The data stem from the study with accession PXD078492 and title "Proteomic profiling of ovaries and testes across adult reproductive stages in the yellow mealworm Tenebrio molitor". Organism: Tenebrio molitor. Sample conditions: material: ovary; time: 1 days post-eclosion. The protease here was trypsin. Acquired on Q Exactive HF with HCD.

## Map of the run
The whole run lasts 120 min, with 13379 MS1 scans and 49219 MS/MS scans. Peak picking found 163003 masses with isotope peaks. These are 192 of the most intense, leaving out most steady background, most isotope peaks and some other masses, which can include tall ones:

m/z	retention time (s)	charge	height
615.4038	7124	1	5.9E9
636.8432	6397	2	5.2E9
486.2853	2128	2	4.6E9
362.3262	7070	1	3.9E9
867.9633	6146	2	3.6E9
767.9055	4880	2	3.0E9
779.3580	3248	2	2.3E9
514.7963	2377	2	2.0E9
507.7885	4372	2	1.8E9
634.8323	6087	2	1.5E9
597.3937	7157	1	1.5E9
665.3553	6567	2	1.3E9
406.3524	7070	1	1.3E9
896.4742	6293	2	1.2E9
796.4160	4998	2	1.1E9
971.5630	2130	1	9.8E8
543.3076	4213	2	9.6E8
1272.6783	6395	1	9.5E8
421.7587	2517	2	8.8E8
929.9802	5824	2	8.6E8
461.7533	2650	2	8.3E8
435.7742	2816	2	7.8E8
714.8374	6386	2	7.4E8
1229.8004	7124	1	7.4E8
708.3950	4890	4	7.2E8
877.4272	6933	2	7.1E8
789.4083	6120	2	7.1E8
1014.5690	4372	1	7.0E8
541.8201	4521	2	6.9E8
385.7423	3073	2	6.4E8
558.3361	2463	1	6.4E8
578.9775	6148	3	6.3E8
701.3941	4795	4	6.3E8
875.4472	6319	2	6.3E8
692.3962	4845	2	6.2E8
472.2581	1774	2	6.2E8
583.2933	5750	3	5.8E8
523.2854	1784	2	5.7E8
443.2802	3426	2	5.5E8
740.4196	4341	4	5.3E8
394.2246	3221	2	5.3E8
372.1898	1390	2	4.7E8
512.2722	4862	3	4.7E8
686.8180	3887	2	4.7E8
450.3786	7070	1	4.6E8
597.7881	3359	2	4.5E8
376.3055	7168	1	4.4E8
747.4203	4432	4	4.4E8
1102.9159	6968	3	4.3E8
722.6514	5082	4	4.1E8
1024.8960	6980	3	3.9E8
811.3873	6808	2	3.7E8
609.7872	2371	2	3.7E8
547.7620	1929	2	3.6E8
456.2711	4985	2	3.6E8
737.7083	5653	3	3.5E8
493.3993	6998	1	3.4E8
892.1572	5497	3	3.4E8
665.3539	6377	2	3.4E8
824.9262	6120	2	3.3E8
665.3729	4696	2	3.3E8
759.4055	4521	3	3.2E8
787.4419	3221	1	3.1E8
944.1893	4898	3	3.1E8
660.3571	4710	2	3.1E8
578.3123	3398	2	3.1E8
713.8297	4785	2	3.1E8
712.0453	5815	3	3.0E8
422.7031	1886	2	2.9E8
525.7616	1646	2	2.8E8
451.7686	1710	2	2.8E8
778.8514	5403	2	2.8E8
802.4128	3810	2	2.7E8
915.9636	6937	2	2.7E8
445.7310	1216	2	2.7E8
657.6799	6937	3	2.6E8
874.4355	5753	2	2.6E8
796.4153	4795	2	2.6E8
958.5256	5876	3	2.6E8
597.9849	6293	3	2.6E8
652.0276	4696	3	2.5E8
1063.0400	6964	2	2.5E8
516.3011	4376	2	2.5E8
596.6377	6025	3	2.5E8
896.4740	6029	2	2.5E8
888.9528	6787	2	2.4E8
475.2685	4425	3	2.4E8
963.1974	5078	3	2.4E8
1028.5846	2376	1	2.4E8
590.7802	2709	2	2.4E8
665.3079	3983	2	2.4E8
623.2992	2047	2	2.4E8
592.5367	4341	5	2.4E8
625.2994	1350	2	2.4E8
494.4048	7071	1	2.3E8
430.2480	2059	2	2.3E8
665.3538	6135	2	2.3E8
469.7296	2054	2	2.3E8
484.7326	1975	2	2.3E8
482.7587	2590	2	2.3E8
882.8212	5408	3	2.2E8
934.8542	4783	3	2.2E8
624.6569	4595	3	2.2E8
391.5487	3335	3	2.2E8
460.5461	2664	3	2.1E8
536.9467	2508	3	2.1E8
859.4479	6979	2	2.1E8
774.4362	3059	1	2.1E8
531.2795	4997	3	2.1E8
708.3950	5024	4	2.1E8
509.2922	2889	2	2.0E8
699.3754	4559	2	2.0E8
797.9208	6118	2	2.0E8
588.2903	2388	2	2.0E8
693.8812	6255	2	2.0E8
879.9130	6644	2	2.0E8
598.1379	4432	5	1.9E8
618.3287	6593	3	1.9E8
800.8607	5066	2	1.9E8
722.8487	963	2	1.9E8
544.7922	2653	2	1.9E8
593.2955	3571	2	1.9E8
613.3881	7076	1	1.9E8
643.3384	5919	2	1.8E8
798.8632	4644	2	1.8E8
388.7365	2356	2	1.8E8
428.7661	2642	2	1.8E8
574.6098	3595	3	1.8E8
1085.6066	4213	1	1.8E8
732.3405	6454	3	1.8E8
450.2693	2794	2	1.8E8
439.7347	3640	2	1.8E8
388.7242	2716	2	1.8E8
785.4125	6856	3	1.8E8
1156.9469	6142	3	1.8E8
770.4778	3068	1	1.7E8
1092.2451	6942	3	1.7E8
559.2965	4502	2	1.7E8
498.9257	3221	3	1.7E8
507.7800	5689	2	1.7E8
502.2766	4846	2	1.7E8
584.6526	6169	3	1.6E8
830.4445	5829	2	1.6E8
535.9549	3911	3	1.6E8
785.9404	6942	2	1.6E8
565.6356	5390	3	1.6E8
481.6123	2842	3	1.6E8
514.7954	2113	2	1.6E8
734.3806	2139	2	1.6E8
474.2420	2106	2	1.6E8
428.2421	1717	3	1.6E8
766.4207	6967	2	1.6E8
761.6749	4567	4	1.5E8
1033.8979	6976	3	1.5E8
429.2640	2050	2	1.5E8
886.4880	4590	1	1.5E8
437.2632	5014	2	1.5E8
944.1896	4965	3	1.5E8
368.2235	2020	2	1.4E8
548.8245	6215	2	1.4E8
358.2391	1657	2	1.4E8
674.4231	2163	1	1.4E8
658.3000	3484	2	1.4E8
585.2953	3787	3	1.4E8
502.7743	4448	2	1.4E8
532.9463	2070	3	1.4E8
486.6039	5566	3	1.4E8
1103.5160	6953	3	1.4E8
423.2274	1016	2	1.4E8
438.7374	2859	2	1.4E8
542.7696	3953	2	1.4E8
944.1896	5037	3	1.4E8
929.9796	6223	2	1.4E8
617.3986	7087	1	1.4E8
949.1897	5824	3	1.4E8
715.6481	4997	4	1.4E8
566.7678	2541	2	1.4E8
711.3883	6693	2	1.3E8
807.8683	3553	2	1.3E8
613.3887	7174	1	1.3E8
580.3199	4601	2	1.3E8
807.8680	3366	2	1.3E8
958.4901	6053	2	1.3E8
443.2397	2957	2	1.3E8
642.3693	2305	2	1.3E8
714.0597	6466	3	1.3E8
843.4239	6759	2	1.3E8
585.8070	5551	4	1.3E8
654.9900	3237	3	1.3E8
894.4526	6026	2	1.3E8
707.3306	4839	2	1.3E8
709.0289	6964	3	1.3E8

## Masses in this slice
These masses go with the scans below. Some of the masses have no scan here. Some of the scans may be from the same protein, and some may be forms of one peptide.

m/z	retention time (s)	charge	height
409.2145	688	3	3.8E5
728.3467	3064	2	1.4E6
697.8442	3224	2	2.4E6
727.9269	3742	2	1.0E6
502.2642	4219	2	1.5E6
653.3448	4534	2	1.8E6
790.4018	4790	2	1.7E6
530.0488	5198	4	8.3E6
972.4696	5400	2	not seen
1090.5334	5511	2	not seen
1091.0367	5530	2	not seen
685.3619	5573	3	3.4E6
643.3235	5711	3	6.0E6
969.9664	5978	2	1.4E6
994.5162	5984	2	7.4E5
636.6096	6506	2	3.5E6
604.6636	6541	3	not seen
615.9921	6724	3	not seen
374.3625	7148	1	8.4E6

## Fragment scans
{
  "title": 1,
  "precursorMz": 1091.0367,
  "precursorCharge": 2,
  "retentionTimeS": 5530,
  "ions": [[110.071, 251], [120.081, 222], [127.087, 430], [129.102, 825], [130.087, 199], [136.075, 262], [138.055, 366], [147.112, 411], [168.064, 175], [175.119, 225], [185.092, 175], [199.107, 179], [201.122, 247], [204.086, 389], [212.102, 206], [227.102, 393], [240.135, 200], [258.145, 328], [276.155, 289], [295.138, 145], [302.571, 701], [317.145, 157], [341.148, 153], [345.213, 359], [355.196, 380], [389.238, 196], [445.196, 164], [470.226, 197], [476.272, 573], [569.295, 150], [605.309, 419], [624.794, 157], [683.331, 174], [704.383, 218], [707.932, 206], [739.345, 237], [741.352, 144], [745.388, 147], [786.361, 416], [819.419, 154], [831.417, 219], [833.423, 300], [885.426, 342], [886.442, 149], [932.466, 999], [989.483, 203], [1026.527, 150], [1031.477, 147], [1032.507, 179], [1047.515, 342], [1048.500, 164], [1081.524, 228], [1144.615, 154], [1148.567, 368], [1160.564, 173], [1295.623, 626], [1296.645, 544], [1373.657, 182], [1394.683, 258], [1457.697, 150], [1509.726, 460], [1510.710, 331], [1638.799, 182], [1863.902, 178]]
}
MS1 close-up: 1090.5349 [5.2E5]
Top candidate: TTNPEKDVFTDVEVESLEK as its M+1 isotope, confident
Source protein: Hypoxia up-regulated protein 1 (GEV33_013137, A0A8J6H7H4)
Peaks accounted for: 932.47 y16^2 | 129.10 y1-H2O | 1295.62 y11 | 476.27 y4 | 1509.73 y13 | 605.31 y5 | 786.36 b7 | 147.11 y1 | 227.10 internal PE | 355.20 internal PEK | 1148.57 y10 | 885.43 b8 | 1047.52 y9 | 258.15 y2-H2O | 833.42 y7 | 276.16 y2 | 1394.68 y12 | 201.12 internal SL | 1081.52 p-H2O^2 | 120.08 immonium F | 704.38 y6 | 212.10 internal NP | 989.48 y17^2 | 130.09 y1-NH3 | 470.23 internal PEKD | 389.24 y3 | 199.11 internal PE-CO | 1032.51 b9 | 1863.90 y16 | 185.09 b2-H2O | 317.15 b3 | 624.79 b11^2 | 819.42 y14^2 | 569.30 internal PEKDV | 1031.48 y18-NH3^2

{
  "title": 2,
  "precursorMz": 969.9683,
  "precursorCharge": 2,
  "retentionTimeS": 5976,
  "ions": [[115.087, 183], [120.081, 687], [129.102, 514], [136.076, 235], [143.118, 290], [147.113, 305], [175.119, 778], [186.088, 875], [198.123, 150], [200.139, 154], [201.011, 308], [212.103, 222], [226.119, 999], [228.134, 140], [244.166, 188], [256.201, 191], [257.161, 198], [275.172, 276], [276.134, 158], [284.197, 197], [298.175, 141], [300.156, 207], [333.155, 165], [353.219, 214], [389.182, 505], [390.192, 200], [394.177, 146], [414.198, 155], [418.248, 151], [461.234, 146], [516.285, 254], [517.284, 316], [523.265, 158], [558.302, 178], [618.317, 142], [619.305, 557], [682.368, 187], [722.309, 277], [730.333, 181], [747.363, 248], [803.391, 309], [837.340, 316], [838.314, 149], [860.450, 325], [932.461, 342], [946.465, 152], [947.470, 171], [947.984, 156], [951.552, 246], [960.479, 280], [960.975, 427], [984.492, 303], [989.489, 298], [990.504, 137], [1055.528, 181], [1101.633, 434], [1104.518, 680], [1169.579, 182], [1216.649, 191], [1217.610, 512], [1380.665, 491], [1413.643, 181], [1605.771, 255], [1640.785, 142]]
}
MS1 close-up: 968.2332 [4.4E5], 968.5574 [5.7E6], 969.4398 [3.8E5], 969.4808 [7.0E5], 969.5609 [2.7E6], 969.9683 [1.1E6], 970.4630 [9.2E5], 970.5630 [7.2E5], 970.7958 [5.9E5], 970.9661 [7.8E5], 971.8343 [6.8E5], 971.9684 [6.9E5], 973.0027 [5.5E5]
Top candidate: ANFPQYIDELQGTADGAK as its M+1 isotope, confident
Source protein: Peptidase C45 hydrolase domain-containing protein (GEV33_010745, A0A8J6L8P3)
Peaks accounted for: 186.09 b2 | 120.08 immonium F | 1104.52 y11 | 619.31 y7 | 129.10 y1-H2O | 1217.61 y12 | 389.18 internal PQY | 1380.67 y13 | 860.45 y9 | 803.39 y15^2 | 147.11 y1 | 989.49 y10 | 275.17 y3 | 1605.77 y15 | 747.36 y8 | 136.08 immonium Y | 257.16 y3-H2O | 730.33 y8-NH3 | 333.16 b3 | 200.14 y2-H2O | 461.23 y5

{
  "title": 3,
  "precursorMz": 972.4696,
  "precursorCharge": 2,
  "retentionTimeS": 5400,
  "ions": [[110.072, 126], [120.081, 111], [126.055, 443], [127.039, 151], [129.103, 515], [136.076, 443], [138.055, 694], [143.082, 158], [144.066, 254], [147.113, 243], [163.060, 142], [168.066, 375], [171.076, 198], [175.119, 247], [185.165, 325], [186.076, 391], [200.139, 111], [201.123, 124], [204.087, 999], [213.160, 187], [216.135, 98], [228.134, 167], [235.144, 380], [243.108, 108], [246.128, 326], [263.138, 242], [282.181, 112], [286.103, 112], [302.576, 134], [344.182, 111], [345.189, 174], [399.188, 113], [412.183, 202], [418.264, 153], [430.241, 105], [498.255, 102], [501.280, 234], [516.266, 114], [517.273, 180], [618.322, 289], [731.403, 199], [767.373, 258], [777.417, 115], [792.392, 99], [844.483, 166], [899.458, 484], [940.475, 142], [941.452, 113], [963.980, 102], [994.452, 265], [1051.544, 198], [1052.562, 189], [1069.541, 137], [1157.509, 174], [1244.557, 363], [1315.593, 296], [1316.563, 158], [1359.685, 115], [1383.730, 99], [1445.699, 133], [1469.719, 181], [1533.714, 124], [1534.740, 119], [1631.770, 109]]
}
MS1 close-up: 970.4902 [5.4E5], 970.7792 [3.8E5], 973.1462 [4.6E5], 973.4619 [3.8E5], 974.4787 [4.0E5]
Top candidate: VITDSLASYSDDC[+57.0215]VTAVK, confident
Source protein: Peptidase C45 hydrolase domain-containing protein (GEV33_010745, A0A8J6L8P3)
Peaks accounted for: 129.10 y1-H2O | 136.08 immonium Y | 1244.56 y11 | 185.17 a2 | 1315.59 y12 | 994.45 y9 | 147.11 y1 | 213.16 b2 | 1157.51 y10 | 418.26 y4 | 516.27 b5 | 498.26 b5-H2O | 792.39 y7

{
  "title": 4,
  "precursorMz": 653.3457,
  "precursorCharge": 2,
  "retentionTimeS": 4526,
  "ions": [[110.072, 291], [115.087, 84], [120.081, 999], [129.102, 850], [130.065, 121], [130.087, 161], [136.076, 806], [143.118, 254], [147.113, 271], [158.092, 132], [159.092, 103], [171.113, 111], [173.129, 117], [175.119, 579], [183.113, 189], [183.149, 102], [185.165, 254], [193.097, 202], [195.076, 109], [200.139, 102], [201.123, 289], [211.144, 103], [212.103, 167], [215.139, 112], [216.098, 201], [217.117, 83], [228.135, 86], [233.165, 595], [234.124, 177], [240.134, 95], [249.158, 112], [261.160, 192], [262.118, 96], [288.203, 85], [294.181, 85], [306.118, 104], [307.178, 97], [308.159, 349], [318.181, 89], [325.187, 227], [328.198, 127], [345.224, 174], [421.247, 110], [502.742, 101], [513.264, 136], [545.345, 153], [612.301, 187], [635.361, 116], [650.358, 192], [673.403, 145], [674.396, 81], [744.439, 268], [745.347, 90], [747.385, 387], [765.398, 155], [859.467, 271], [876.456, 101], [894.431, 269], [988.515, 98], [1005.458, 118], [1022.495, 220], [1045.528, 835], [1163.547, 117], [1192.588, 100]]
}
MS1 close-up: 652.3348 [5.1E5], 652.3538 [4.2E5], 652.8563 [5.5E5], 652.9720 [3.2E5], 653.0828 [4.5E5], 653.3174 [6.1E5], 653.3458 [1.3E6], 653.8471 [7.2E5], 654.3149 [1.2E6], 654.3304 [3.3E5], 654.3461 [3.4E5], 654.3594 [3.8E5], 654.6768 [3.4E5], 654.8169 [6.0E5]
Top candidate: LFGEDAQTVGIR, confident
Source protein: Hypoxia up-regulated protein 1 (GEV33_013137, A0A8J6H7H4)
Peaks accounted for: 120.08 immonium F | 1045.53 y10 | 233.17 a2 | 175.12 y1 | 859.47 y8 | 744.44 y7 | 261.16 b2 | 345.22 y3 | 545.35 y5 | 673.40 y6 | 158.09 y1-NH3 | 328.20 y3-NH3 | 1192.59 y11 | 988.52 y9 | 318.18 b3 | 288.20 y2

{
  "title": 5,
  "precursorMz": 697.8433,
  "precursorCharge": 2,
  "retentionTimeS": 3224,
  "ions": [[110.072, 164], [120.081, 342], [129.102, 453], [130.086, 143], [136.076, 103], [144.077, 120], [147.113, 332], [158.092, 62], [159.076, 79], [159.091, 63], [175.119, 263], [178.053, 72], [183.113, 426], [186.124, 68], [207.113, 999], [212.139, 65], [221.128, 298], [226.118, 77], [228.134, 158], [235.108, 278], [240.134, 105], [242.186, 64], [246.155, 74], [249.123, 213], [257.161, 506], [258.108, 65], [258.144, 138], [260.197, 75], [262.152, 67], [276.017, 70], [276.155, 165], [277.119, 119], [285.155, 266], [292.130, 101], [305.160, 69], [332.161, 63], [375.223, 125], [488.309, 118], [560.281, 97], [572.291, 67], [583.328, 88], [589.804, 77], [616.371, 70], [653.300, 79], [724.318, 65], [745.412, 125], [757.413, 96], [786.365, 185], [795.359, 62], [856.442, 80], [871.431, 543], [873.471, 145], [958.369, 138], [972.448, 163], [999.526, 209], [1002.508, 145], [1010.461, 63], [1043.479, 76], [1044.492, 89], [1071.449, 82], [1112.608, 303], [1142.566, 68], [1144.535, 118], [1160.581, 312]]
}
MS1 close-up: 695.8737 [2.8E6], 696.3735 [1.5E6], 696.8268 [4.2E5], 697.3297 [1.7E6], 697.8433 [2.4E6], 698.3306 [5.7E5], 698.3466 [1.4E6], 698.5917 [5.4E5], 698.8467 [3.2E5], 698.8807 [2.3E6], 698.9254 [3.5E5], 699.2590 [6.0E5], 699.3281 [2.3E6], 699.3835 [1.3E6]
Top candidate: SFGTEQEQLVEK, confident
Source protein: Calponin-homology (CH) domain-containing protein (GEV33_013852, A0A8J6L707)
Peaks accounted for: 207.11 a2 | 129.10 y1-H2O | 120.08 immonium F | 147.11 y1 | 1160.58 y10 | 235.11 b2 | 276.16 y2 | 1002.51 y8 | 873.47 y7 | 130.09 y1-NH3 | 258.14 y2-H2O | 745.41 y6 | 375.22 y3 | 488.31 y4 | 292.13 b3 | 856.44 y7-NH3 | 616.37 y5 | 1142.57 y10-H2O

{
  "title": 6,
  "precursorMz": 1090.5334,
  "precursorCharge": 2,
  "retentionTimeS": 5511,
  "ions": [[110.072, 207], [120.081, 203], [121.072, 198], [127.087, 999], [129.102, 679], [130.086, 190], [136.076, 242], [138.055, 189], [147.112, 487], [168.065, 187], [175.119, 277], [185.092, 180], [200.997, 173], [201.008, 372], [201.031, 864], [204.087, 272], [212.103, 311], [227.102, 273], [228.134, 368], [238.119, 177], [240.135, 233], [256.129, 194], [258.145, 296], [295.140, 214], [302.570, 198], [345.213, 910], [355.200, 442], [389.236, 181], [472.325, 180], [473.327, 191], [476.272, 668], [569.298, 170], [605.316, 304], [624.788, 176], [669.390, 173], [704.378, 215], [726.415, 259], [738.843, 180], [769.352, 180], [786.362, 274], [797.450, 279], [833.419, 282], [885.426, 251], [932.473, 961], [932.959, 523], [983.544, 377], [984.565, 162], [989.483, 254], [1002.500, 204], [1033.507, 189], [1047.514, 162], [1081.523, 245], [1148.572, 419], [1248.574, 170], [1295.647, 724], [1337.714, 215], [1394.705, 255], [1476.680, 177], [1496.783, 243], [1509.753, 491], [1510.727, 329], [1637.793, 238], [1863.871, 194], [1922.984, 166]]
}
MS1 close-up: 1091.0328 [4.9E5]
Top candidate: TTNPEKDVFTDVEVESLEK, confident
Source protein: Hypoxia up-regulated protein 1 (GEV33_013137, A0A8J6H7H4)
Peaks accounted for: 932.47 y16^2 | 1295.65 y11 | 129.10 y1-H2O | 476.27 y4 | 1509.75 y13 | 147.11 y1 | 1148.57 y10 | 605.32 y5 | 258.15 y2-H2O | 833.42 y7 | 786.36 b7 | 1394.71 y12 | 989.48 y17^2 | 885.43 b8 | 1081.52 p-H2O^2 | 704.38 y6 | 120.08 immonium F | 130.09 y1-NH3 | 389.24 y3 | 185.09 b2-H2O | 738.84 b13^2 | 1476.68 b13 | 624.79 b11^2 | 1248.57 b11 | 1047.51 y9

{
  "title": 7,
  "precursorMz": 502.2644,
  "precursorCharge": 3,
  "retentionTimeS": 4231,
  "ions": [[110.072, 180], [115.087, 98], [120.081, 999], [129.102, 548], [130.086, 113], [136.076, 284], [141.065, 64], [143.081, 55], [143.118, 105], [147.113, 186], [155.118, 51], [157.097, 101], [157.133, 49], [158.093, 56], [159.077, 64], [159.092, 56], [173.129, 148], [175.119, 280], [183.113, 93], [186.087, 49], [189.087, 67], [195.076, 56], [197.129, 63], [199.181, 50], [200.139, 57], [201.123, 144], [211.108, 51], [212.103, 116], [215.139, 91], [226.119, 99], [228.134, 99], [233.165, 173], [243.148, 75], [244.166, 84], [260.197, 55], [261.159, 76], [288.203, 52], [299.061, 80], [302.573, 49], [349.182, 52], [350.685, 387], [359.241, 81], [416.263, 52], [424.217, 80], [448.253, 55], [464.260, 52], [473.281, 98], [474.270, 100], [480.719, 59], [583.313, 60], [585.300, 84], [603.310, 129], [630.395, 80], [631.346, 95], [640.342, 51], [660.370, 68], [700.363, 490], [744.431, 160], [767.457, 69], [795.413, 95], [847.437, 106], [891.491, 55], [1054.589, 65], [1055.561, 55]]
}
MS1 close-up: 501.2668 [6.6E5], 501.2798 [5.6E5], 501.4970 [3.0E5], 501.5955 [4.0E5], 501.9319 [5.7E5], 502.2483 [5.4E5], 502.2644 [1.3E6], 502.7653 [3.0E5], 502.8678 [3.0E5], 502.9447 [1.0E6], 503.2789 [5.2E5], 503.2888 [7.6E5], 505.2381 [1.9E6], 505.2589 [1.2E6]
Top candidate: LRDEAVELSSWAK as its M+1 isotope, possible; alternatively NLSSLLNKNEMNK, unlikely
The fragments do not clearly separate these candidates.
Source protein: Calponin-homology (CH) domain-containing protein (GEV33_013852, A0A8J6L707), if the peptide is right
Peaks accounted for (first sequence): 129.10 y1-H2O | 147.11 y1 | 201.12 y2-NH3 | 130.09 y1-NH3 | 795.41 b7-H2O | 585.30 b5 | 200.14 y2-H2O | 159.09 immonium W

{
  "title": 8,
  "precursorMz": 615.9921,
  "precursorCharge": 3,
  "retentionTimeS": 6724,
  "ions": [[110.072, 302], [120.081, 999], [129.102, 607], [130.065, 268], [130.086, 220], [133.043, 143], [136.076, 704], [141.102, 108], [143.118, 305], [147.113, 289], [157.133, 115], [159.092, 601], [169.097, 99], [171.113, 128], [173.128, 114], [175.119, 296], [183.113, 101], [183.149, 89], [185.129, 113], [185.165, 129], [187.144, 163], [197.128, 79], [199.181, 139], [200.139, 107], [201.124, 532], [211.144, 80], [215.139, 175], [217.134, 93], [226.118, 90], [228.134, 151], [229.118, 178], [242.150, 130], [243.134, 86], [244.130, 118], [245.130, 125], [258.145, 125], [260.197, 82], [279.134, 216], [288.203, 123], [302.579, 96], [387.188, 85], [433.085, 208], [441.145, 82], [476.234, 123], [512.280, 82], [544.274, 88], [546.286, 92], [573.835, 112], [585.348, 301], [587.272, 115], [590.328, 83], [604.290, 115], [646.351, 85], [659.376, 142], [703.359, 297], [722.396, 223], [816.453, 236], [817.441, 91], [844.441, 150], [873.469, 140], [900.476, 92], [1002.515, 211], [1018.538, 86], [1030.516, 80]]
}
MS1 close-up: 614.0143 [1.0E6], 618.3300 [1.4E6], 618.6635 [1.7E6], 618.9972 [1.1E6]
Top candidate: TSIKDVEAWLVQAEEK, probable
Source protein: Calponin-homology (CH) domain-containing protein (GEV33_013852, A0A8J6L707)
Peaks accounted for: 129.10 y1-H2O | 159.09 immonium W | 703.36 y6 | 147.11 y1 | 816.45 y7 | 130.09 y1-NH3 | 1002.52 y8 | 844.44 b8 | 258.15 y2-H2O | 476.23 y4 | 587.27 y5-NH3 | 604.29 y5 | 387.19 y3-H2O | 1030.52 b9

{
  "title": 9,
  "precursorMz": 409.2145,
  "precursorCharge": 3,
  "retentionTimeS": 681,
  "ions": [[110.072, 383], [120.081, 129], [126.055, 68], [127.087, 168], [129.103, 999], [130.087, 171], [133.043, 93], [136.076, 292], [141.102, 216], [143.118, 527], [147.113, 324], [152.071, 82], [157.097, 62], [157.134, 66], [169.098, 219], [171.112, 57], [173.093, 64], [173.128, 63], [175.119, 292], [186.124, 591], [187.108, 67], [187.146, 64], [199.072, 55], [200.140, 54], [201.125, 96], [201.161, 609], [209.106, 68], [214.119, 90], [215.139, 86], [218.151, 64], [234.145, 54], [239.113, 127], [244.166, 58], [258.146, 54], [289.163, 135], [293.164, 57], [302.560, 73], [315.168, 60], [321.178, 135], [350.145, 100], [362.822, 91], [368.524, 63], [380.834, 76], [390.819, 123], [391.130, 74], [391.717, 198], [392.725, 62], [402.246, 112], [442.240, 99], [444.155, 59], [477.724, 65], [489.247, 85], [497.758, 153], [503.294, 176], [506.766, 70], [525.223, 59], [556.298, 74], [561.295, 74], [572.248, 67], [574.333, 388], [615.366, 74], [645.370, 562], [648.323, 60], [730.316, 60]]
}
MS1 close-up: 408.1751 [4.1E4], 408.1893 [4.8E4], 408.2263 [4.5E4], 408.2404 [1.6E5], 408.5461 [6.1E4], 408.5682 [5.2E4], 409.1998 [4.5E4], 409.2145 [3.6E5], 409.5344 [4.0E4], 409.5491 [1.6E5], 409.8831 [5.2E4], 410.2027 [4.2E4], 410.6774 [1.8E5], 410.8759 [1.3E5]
Top candidate: NVETHAATINR, confident
Source protein: Calponin-homology (CH) domain-containing protein (GEV33_013852, A0A8J6L707)
Peaks accounted for: 186.12 a2 | 645.37 y6 | 574.33 y5 | 110.07 immonium H | 175.12 y1 | 391.72 y7^2 | 503.29 y4 | 497.76 y9-H2O^2 | 289.16 y2 | 402.25 y3 | 442.24 y8^2 | 214.12 b2 | 556.30 y10^2 | 506.77 y9^2 | 315.17 a3

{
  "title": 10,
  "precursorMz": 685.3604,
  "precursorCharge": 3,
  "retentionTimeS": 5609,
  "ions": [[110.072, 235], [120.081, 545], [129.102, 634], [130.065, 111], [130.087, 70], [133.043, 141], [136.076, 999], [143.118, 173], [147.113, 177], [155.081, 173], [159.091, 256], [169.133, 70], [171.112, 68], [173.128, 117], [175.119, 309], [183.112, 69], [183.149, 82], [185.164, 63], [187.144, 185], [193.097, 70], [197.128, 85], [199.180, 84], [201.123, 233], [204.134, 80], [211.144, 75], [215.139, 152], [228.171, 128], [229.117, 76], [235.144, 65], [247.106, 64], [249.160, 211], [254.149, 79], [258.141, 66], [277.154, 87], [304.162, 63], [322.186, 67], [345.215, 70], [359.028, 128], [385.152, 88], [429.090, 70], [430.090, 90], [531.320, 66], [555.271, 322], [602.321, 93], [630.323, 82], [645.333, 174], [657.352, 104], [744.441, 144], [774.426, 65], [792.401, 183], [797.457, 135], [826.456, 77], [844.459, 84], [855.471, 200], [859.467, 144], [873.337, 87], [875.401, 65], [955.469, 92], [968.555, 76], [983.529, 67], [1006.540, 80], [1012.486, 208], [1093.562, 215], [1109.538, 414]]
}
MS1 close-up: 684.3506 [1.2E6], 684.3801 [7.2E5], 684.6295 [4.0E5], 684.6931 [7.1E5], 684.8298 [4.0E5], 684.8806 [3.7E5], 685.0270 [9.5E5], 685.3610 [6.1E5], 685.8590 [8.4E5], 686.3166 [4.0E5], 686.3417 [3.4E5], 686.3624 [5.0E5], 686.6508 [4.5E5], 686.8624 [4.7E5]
Top candidate: IKEC[+57.0215]VITVPGYFNQVER as its M+2 isotope, confident
Source protein: Hypoxia up-regulated protein 1 (GEV33_013137, A0A8J6H7H4)
Peaks accounted for: 136.08 immonium Y | 120.08 immonium F | 1109.54 y9 | 555.27 y9^2 | 175.12 y1 | 1012.49 y8 | 792.40 y6 | 645.33 y5 | 133.04 immonium C(cam) | 955.47 y7 | 844.46 b7 | 630.32 b5 | 254.15 internal VPG | 826.46 b7-H2O | 304.16 y2

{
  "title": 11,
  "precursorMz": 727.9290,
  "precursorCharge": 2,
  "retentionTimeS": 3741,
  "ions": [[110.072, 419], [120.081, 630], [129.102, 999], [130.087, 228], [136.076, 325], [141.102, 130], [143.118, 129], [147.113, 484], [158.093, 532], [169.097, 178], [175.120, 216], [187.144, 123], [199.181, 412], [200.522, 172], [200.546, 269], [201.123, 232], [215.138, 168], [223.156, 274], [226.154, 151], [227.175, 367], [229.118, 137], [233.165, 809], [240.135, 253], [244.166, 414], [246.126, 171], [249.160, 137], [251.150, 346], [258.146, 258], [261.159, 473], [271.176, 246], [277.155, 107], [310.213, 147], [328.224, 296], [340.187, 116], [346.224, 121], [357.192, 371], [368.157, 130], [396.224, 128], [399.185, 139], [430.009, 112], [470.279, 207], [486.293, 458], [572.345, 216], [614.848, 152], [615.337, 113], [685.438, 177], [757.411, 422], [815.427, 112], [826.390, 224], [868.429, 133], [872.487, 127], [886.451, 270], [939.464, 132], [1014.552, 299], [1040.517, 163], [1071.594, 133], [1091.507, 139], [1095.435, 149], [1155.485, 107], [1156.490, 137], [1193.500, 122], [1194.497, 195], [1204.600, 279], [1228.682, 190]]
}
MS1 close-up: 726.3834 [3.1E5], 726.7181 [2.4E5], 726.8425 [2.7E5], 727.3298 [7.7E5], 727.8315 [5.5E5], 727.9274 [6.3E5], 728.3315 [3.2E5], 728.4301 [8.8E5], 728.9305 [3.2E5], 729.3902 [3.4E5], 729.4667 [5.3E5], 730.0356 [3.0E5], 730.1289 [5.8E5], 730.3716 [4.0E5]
Top candidate: IITLKEPIEAAEK, confident
Source protein: Hypoxia up-regulated protein 1 (GEV33_013137, A0A8J6H7H4)
Peaks accounted for: 129.10 y1-H2O | 147.11 y1 | 757.41 y7 | 199.18 a2 | 227.18 b2 | 1014.55 y9 | 328.22 b3 | 886.45 y8 | 258.15 y2-H2O | 130.09 y1-NH3 | 1228.68 y11 | 614.85 y11^2 | 310.21 b3-H2O | 340.19 internal EPI

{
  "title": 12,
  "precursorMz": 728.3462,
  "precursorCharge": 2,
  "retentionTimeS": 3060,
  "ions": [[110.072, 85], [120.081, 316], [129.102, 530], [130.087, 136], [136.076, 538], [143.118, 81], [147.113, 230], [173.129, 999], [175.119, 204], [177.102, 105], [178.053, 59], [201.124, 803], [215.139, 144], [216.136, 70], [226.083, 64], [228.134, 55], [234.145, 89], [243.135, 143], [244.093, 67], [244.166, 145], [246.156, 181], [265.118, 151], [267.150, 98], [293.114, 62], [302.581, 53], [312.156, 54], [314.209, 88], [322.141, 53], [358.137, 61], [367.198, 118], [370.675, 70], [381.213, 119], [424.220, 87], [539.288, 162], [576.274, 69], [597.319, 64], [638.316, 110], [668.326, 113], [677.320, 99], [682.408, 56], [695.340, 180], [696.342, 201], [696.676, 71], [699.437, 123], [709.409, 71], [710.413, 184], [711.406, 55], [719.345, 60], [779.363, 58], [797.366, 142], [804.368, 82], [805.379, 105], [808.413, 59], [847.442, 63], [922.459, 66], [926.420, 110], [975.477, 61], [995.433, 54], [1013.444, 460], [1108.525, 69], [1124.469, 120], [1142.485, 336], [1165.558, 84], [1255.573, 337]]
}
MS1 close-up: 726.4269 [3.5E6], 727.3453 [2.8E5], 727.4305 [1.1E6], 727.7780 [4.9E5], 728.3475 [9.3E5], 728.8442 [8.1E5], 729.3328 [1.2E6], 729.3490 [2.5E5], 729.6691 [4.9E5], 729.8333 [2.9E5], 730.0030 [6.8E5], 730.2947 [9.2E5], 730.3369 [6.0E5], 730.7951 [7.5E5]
Top candidate: TVIESEEEGTFSK, confident
Source protein: Hypoxia up-regulated protein 1 (GEV33_013137, A0A8J6H7H4)
Peaks accounted for: 173.13 a2 | 201.12 b2 | 129.10 y1-H2O | 1013.44 y9 | 1255.57 y11 | 1142.49 y10 | 120.08 immonium F | 147.11 y1 | 539.29 y5 | 215.14 internal IE-CO | 243.14 internal IE | 797.37 y7 | 130.09 y1-NH3 | 1124.47 y10-H2O | 381.21 y3 | 668.33 y6 | 926.42 y8 | 234.15 y2 | 314.21 b3 | 216.14 y2-H2O | 719.35 p-H2O^2 | 779.36 y7-H2O | 995.43 y9-H2O

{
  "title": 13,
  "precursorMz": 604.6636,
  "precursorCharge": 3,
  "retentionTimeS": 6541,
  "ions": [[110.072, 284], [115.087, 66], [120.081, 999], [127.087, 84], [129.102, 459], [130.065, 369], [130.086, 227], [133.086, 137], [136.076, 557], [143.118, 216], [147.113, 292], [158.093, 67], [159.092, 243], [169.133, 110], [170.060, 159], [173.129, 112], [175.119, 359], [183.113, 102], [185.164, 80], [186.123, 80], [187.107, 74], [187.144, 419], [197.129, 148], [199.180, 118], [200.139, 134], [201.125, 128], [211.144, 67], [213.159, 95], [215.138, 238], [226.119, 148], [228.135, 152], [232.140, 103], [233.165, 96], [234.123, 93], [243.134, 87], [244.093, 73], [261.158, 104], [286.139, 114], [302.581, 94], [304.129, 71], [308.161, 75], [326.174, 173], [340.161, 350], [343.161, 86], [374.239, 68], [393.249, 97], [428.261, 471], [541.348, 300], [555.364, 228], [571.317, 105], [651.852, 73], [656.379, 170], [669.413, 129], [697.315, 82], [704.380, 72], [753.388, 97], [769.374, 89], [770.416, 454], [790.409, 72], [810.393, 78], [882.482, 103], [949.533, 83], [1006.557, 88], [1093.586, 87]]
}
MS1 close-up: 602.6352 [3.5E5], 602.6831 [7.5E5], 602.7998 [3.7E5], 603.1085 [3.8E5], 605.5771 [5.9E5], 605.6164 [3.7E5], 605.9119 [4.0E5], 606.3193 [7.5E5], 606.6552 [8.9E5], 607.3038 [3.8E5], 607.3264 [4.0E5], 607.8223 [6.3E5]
Top candidate: LTIENFSGPLDHLLNK as its M+1 isotope, confident
Source protein: Calponin-homology (CH) domain-containing protein (GEV33_013852, A0A8J6L707)
Peaks accounted for: 120.08 immonium F | 129.10 y1-H2O | 187.14 a2 | 147.11 y1 | 110.07 immonium H | 215.14 b2 | 130.09 y1-NH3 | 197.13 b2-H2O | 571.32 b5 | 261.16 y2 | 1006.56 y9 | 1093.59 y10 | 949.53 y8 | 790.41 y14-NH3^2 | 374.24 y3

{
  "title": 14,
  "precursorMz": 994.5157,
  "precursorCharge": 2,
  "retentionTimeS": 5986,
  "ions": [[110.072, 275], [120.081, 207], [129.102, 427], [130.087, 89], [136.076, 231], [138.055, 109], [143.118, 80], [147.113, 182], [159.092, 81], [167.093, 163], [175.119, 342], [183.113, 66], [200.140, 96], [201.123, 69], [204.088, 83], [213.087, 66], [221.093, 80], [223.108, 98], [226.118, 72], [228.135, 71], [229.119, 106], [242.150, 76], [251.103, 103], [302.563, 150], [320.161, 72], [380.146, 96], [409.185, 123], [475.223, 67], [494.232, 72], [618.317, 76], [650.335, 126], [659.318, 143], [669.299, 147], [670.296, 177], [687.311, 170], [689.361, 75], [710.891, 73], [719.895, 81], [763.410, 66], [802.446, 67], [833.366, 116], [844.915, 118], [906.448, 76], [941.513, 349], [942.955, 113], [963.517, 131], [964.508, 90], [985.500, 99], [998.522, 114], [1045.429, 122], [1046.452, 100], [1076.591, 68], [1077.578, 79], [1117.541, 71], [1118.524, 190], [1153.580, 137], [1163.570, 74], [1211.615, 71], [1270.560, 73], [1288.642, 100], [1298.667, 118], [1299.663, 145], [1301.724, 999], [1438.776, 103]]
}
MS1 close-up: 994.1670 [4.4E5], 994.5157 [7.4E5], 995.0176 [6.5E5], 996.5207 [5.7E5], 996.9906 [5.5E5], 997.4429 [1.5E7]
Top candidate: GYVETHPQLSIIGVGFDR, confident
Source protein: Hypoxia up-regulated protein 1 (GEV33_013137, A0A8J6H7H4)
Peaks accounted for: 1301.72 y12 | 175.12 y1 | 110.07 immonium H | 136.08 immonium Y | 120.08 immonium F | 687.31 b6 | 669.30 b6-H2O | 659.32 a6 | 963.52 y9 | 650.34 y6 | 1438.78 y13 | 985.50 p-H2O^2 | 719.90 y13^2 | 221.09 b2 | 689.36 b13-H2O^2 | 710.89 y13-H2O^2 | 320.16 b3 | 494.23 y4 | 763.41 y7

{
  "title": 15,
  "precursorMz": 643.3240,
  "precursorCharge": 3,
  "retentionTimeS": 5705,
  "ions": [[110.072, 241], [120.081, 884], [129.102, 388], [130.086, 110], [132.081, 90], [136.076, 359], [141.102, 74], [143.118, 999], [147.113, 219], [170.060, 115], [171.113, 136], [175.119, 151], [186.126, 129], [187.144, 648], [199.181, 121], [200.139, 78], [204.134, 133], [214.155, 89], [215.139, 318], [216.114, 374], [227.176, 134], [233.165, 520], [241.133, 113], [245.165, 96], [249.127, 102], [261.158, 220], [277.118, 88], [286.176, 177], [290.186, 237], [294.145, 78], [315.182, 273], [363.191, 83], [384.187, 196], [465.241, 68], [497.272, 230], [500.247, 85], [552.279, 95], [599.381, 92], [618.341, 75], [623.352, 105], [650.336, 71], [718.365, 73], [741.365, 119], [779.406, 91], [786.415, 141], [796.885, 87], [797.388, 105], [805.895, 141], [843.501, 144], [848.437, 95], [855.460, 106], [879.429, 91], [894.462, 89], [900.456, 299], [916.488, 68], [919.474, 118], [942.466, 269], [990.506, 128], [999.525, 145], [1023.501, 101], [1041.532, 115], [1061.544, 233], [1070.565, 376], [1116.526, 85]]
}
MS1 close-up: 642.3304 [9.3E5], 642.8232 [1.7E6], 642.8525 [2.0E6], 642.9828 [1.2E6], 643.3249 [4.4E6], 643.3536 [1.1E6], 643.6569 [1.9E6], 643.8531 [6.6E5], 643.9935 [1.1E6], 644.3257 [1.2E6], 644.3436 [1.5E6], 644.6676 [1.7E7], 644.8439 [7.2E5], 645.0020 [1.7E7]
Top candidate: LFEDDFVAAATEDEVKK as its M+1 isotope, probable
Source protein: Hypoxia up-regulated protein 1 (GEV33_013137, A0A8J6H7H4)
Peaks accounted for: 120.08 immonium F | 233.17 a2 | 129.10 y1-H2O | 1061.54 y10 | 261.16 b2 | 147.11 y1 | 990.51 y9 | 919.47 y8 | 130.09 y1-NH3 | 848.44 y7 | 618.34 y5

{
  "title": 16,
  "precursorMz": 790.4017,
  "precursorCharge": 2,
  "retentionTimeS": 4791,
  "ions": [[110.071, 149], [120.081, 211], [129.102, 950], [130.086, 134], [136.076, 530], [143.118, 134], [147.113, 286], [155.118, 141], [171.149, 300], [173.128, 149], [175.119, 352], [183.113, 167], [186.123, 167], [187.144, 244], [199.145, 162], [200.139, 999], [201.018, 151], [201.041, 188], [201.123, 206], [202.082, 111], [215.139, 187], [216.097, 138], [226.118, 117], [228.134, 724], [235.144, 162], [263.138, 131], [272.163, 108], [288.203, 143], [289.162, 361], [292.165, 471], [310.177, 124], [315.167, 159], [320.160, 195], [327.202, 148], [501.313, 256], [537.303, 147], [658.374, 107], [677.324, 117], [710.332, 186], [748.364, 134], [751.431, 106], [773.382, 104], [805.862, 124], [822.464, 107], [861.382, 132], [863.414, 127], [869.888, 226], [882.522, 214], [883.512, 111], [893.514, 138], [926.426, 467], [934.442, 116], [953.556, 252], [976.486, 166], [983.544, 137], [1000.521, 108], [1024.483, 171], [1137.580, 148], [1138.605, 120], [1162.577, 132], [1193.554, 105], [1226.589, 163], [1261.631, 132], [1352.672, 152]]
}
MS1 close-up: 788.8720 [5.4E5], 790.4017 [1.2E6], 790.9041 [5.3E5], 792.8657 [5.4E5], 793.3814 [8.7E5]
Top candidate: NLNTDEAATLGAVYK, confident
Source protein: Hypoxia up-regulated protein 1 (GEV33_013137, A0A8J6H7H4)
Peaks accounted for: 200.14 a2 | 129.10 y1-H2O | 228.13 b2 | 136.08 immonium Y | 292.17 y2-H2O | 147.11 y1 | 1352.67 y13 | 1137.58 y11 | 537.30 y5 | 893.51 y9 | 130.09 y1-NH3 | 310.18 y2 | 272.16 internal TLG | 751.43 y7

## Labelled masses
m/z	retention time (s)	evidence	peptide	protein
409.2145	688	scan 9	NVETHAATINR	Calponin-homology (CH) domain-containing protein (A0A8J6L707)
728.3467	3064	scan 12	TVIESEEEGTFSK	Hypoxia up-regulated protein 1 (A0A8J6H7H4)
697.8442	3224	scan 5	SFGTEQEQLVEK	Calponin-homology (CH) domain-containing protein (A0A8J6L707)
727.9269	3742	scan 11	IITLKEPIEAAEK	Hypoxia up-regulated protein 1 (A0A8J6H7H4)
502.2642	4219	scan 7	LRDEAVELSSWAK as its M+1 isotope (uncertain)	Calponin-homology (CH) domain-containing protein (A0A8J6L707), if the peptide is right
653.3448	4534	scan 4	LFGEDAQTVGIR	Hypoxia up-regulated protein 1 (A0A8J6H7H4)
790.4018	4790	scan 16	NLNTDEAATLGAVYK	Hypoxia up-regulated protein 1 (A0A8J6H7H4)
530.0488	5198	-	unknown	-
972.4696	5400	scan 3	VITDSLASYSDDC[+57.0215]VTAVK	Peptidase C45 hydrolase domain-containing protein (A0A8J6L8P3)
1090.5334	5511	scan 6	TTNPEKDVFTDVEVESLEK	Hypoxia up-regulated protein 1 (A0A8J6H7H4)
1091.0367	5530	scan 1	TTNPEKDVFTDVEVESLEK as its M+1 isotope	Hypoxia up-regulated protein 1 (A0A8J6H7H4)
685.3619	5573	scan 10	IKEC[+57.0215]VITVPGYFNQVER as its M+2 isotope	Hypoxia up-regulated protein 1 (A0A8J6H7H4)
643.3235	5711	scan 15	LFEDDFVAAATEDEVKK as its M+1 isotope	Hypoxia up-regulated protein 1 (A0A8J6H7H4)
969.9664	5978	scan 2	ANFPQYIDELQGTADGAK as its M+1 isotope	Peptidase C45 hydrolase domain-containing protein (A0A8J6L8P3)
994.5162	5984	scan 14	GYVETHPQLSIIGVGFDR	Hypoxia up-regulated protein 1 (A0A8J6H7H4)
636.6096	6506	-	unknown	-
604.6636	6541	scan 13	LTIENFSGPLDHLLNK as its M+1 isotope	Calponin-homology (CH) domain-containing protein (A0A8J6L707)
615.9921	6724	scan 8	TSIKDVEAWLVQAEEK	Calponin-homology (CH) domain-containing protein (A0A8J6L707)
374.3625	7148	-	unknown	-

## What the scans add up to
- Scans 1, 4, 6, 10, 11, 12, 14, 15 and 16: 8 peptides of Hypoxia up-regulated protein 1 (GEV33_013137, A0A8J6H7H4). These scans cover residues 68-79, 157-173, 242-259, 396-410, 548-560, 623-635, 685-701 and 776-794 of its 917 residues.
- Scans 2 and 3: 2 peptides of Peptidase C45 hydrolase domain-containing protein (GEV33_010745, A0A8J6L8P3). These scans cover residues 48-65 and 548-565 of its 832 residues.
- Scans 5, 8, 9 and 13: 4 peptides of Calponin-homology (CH) domain-containing protein (GEV33_013852, A0A8J6L707). These scans cover residues 2191-2201, 3281-3296, 5250-5265 and 7079-7090 of its 7936 residues. Scan 7 may belong here too.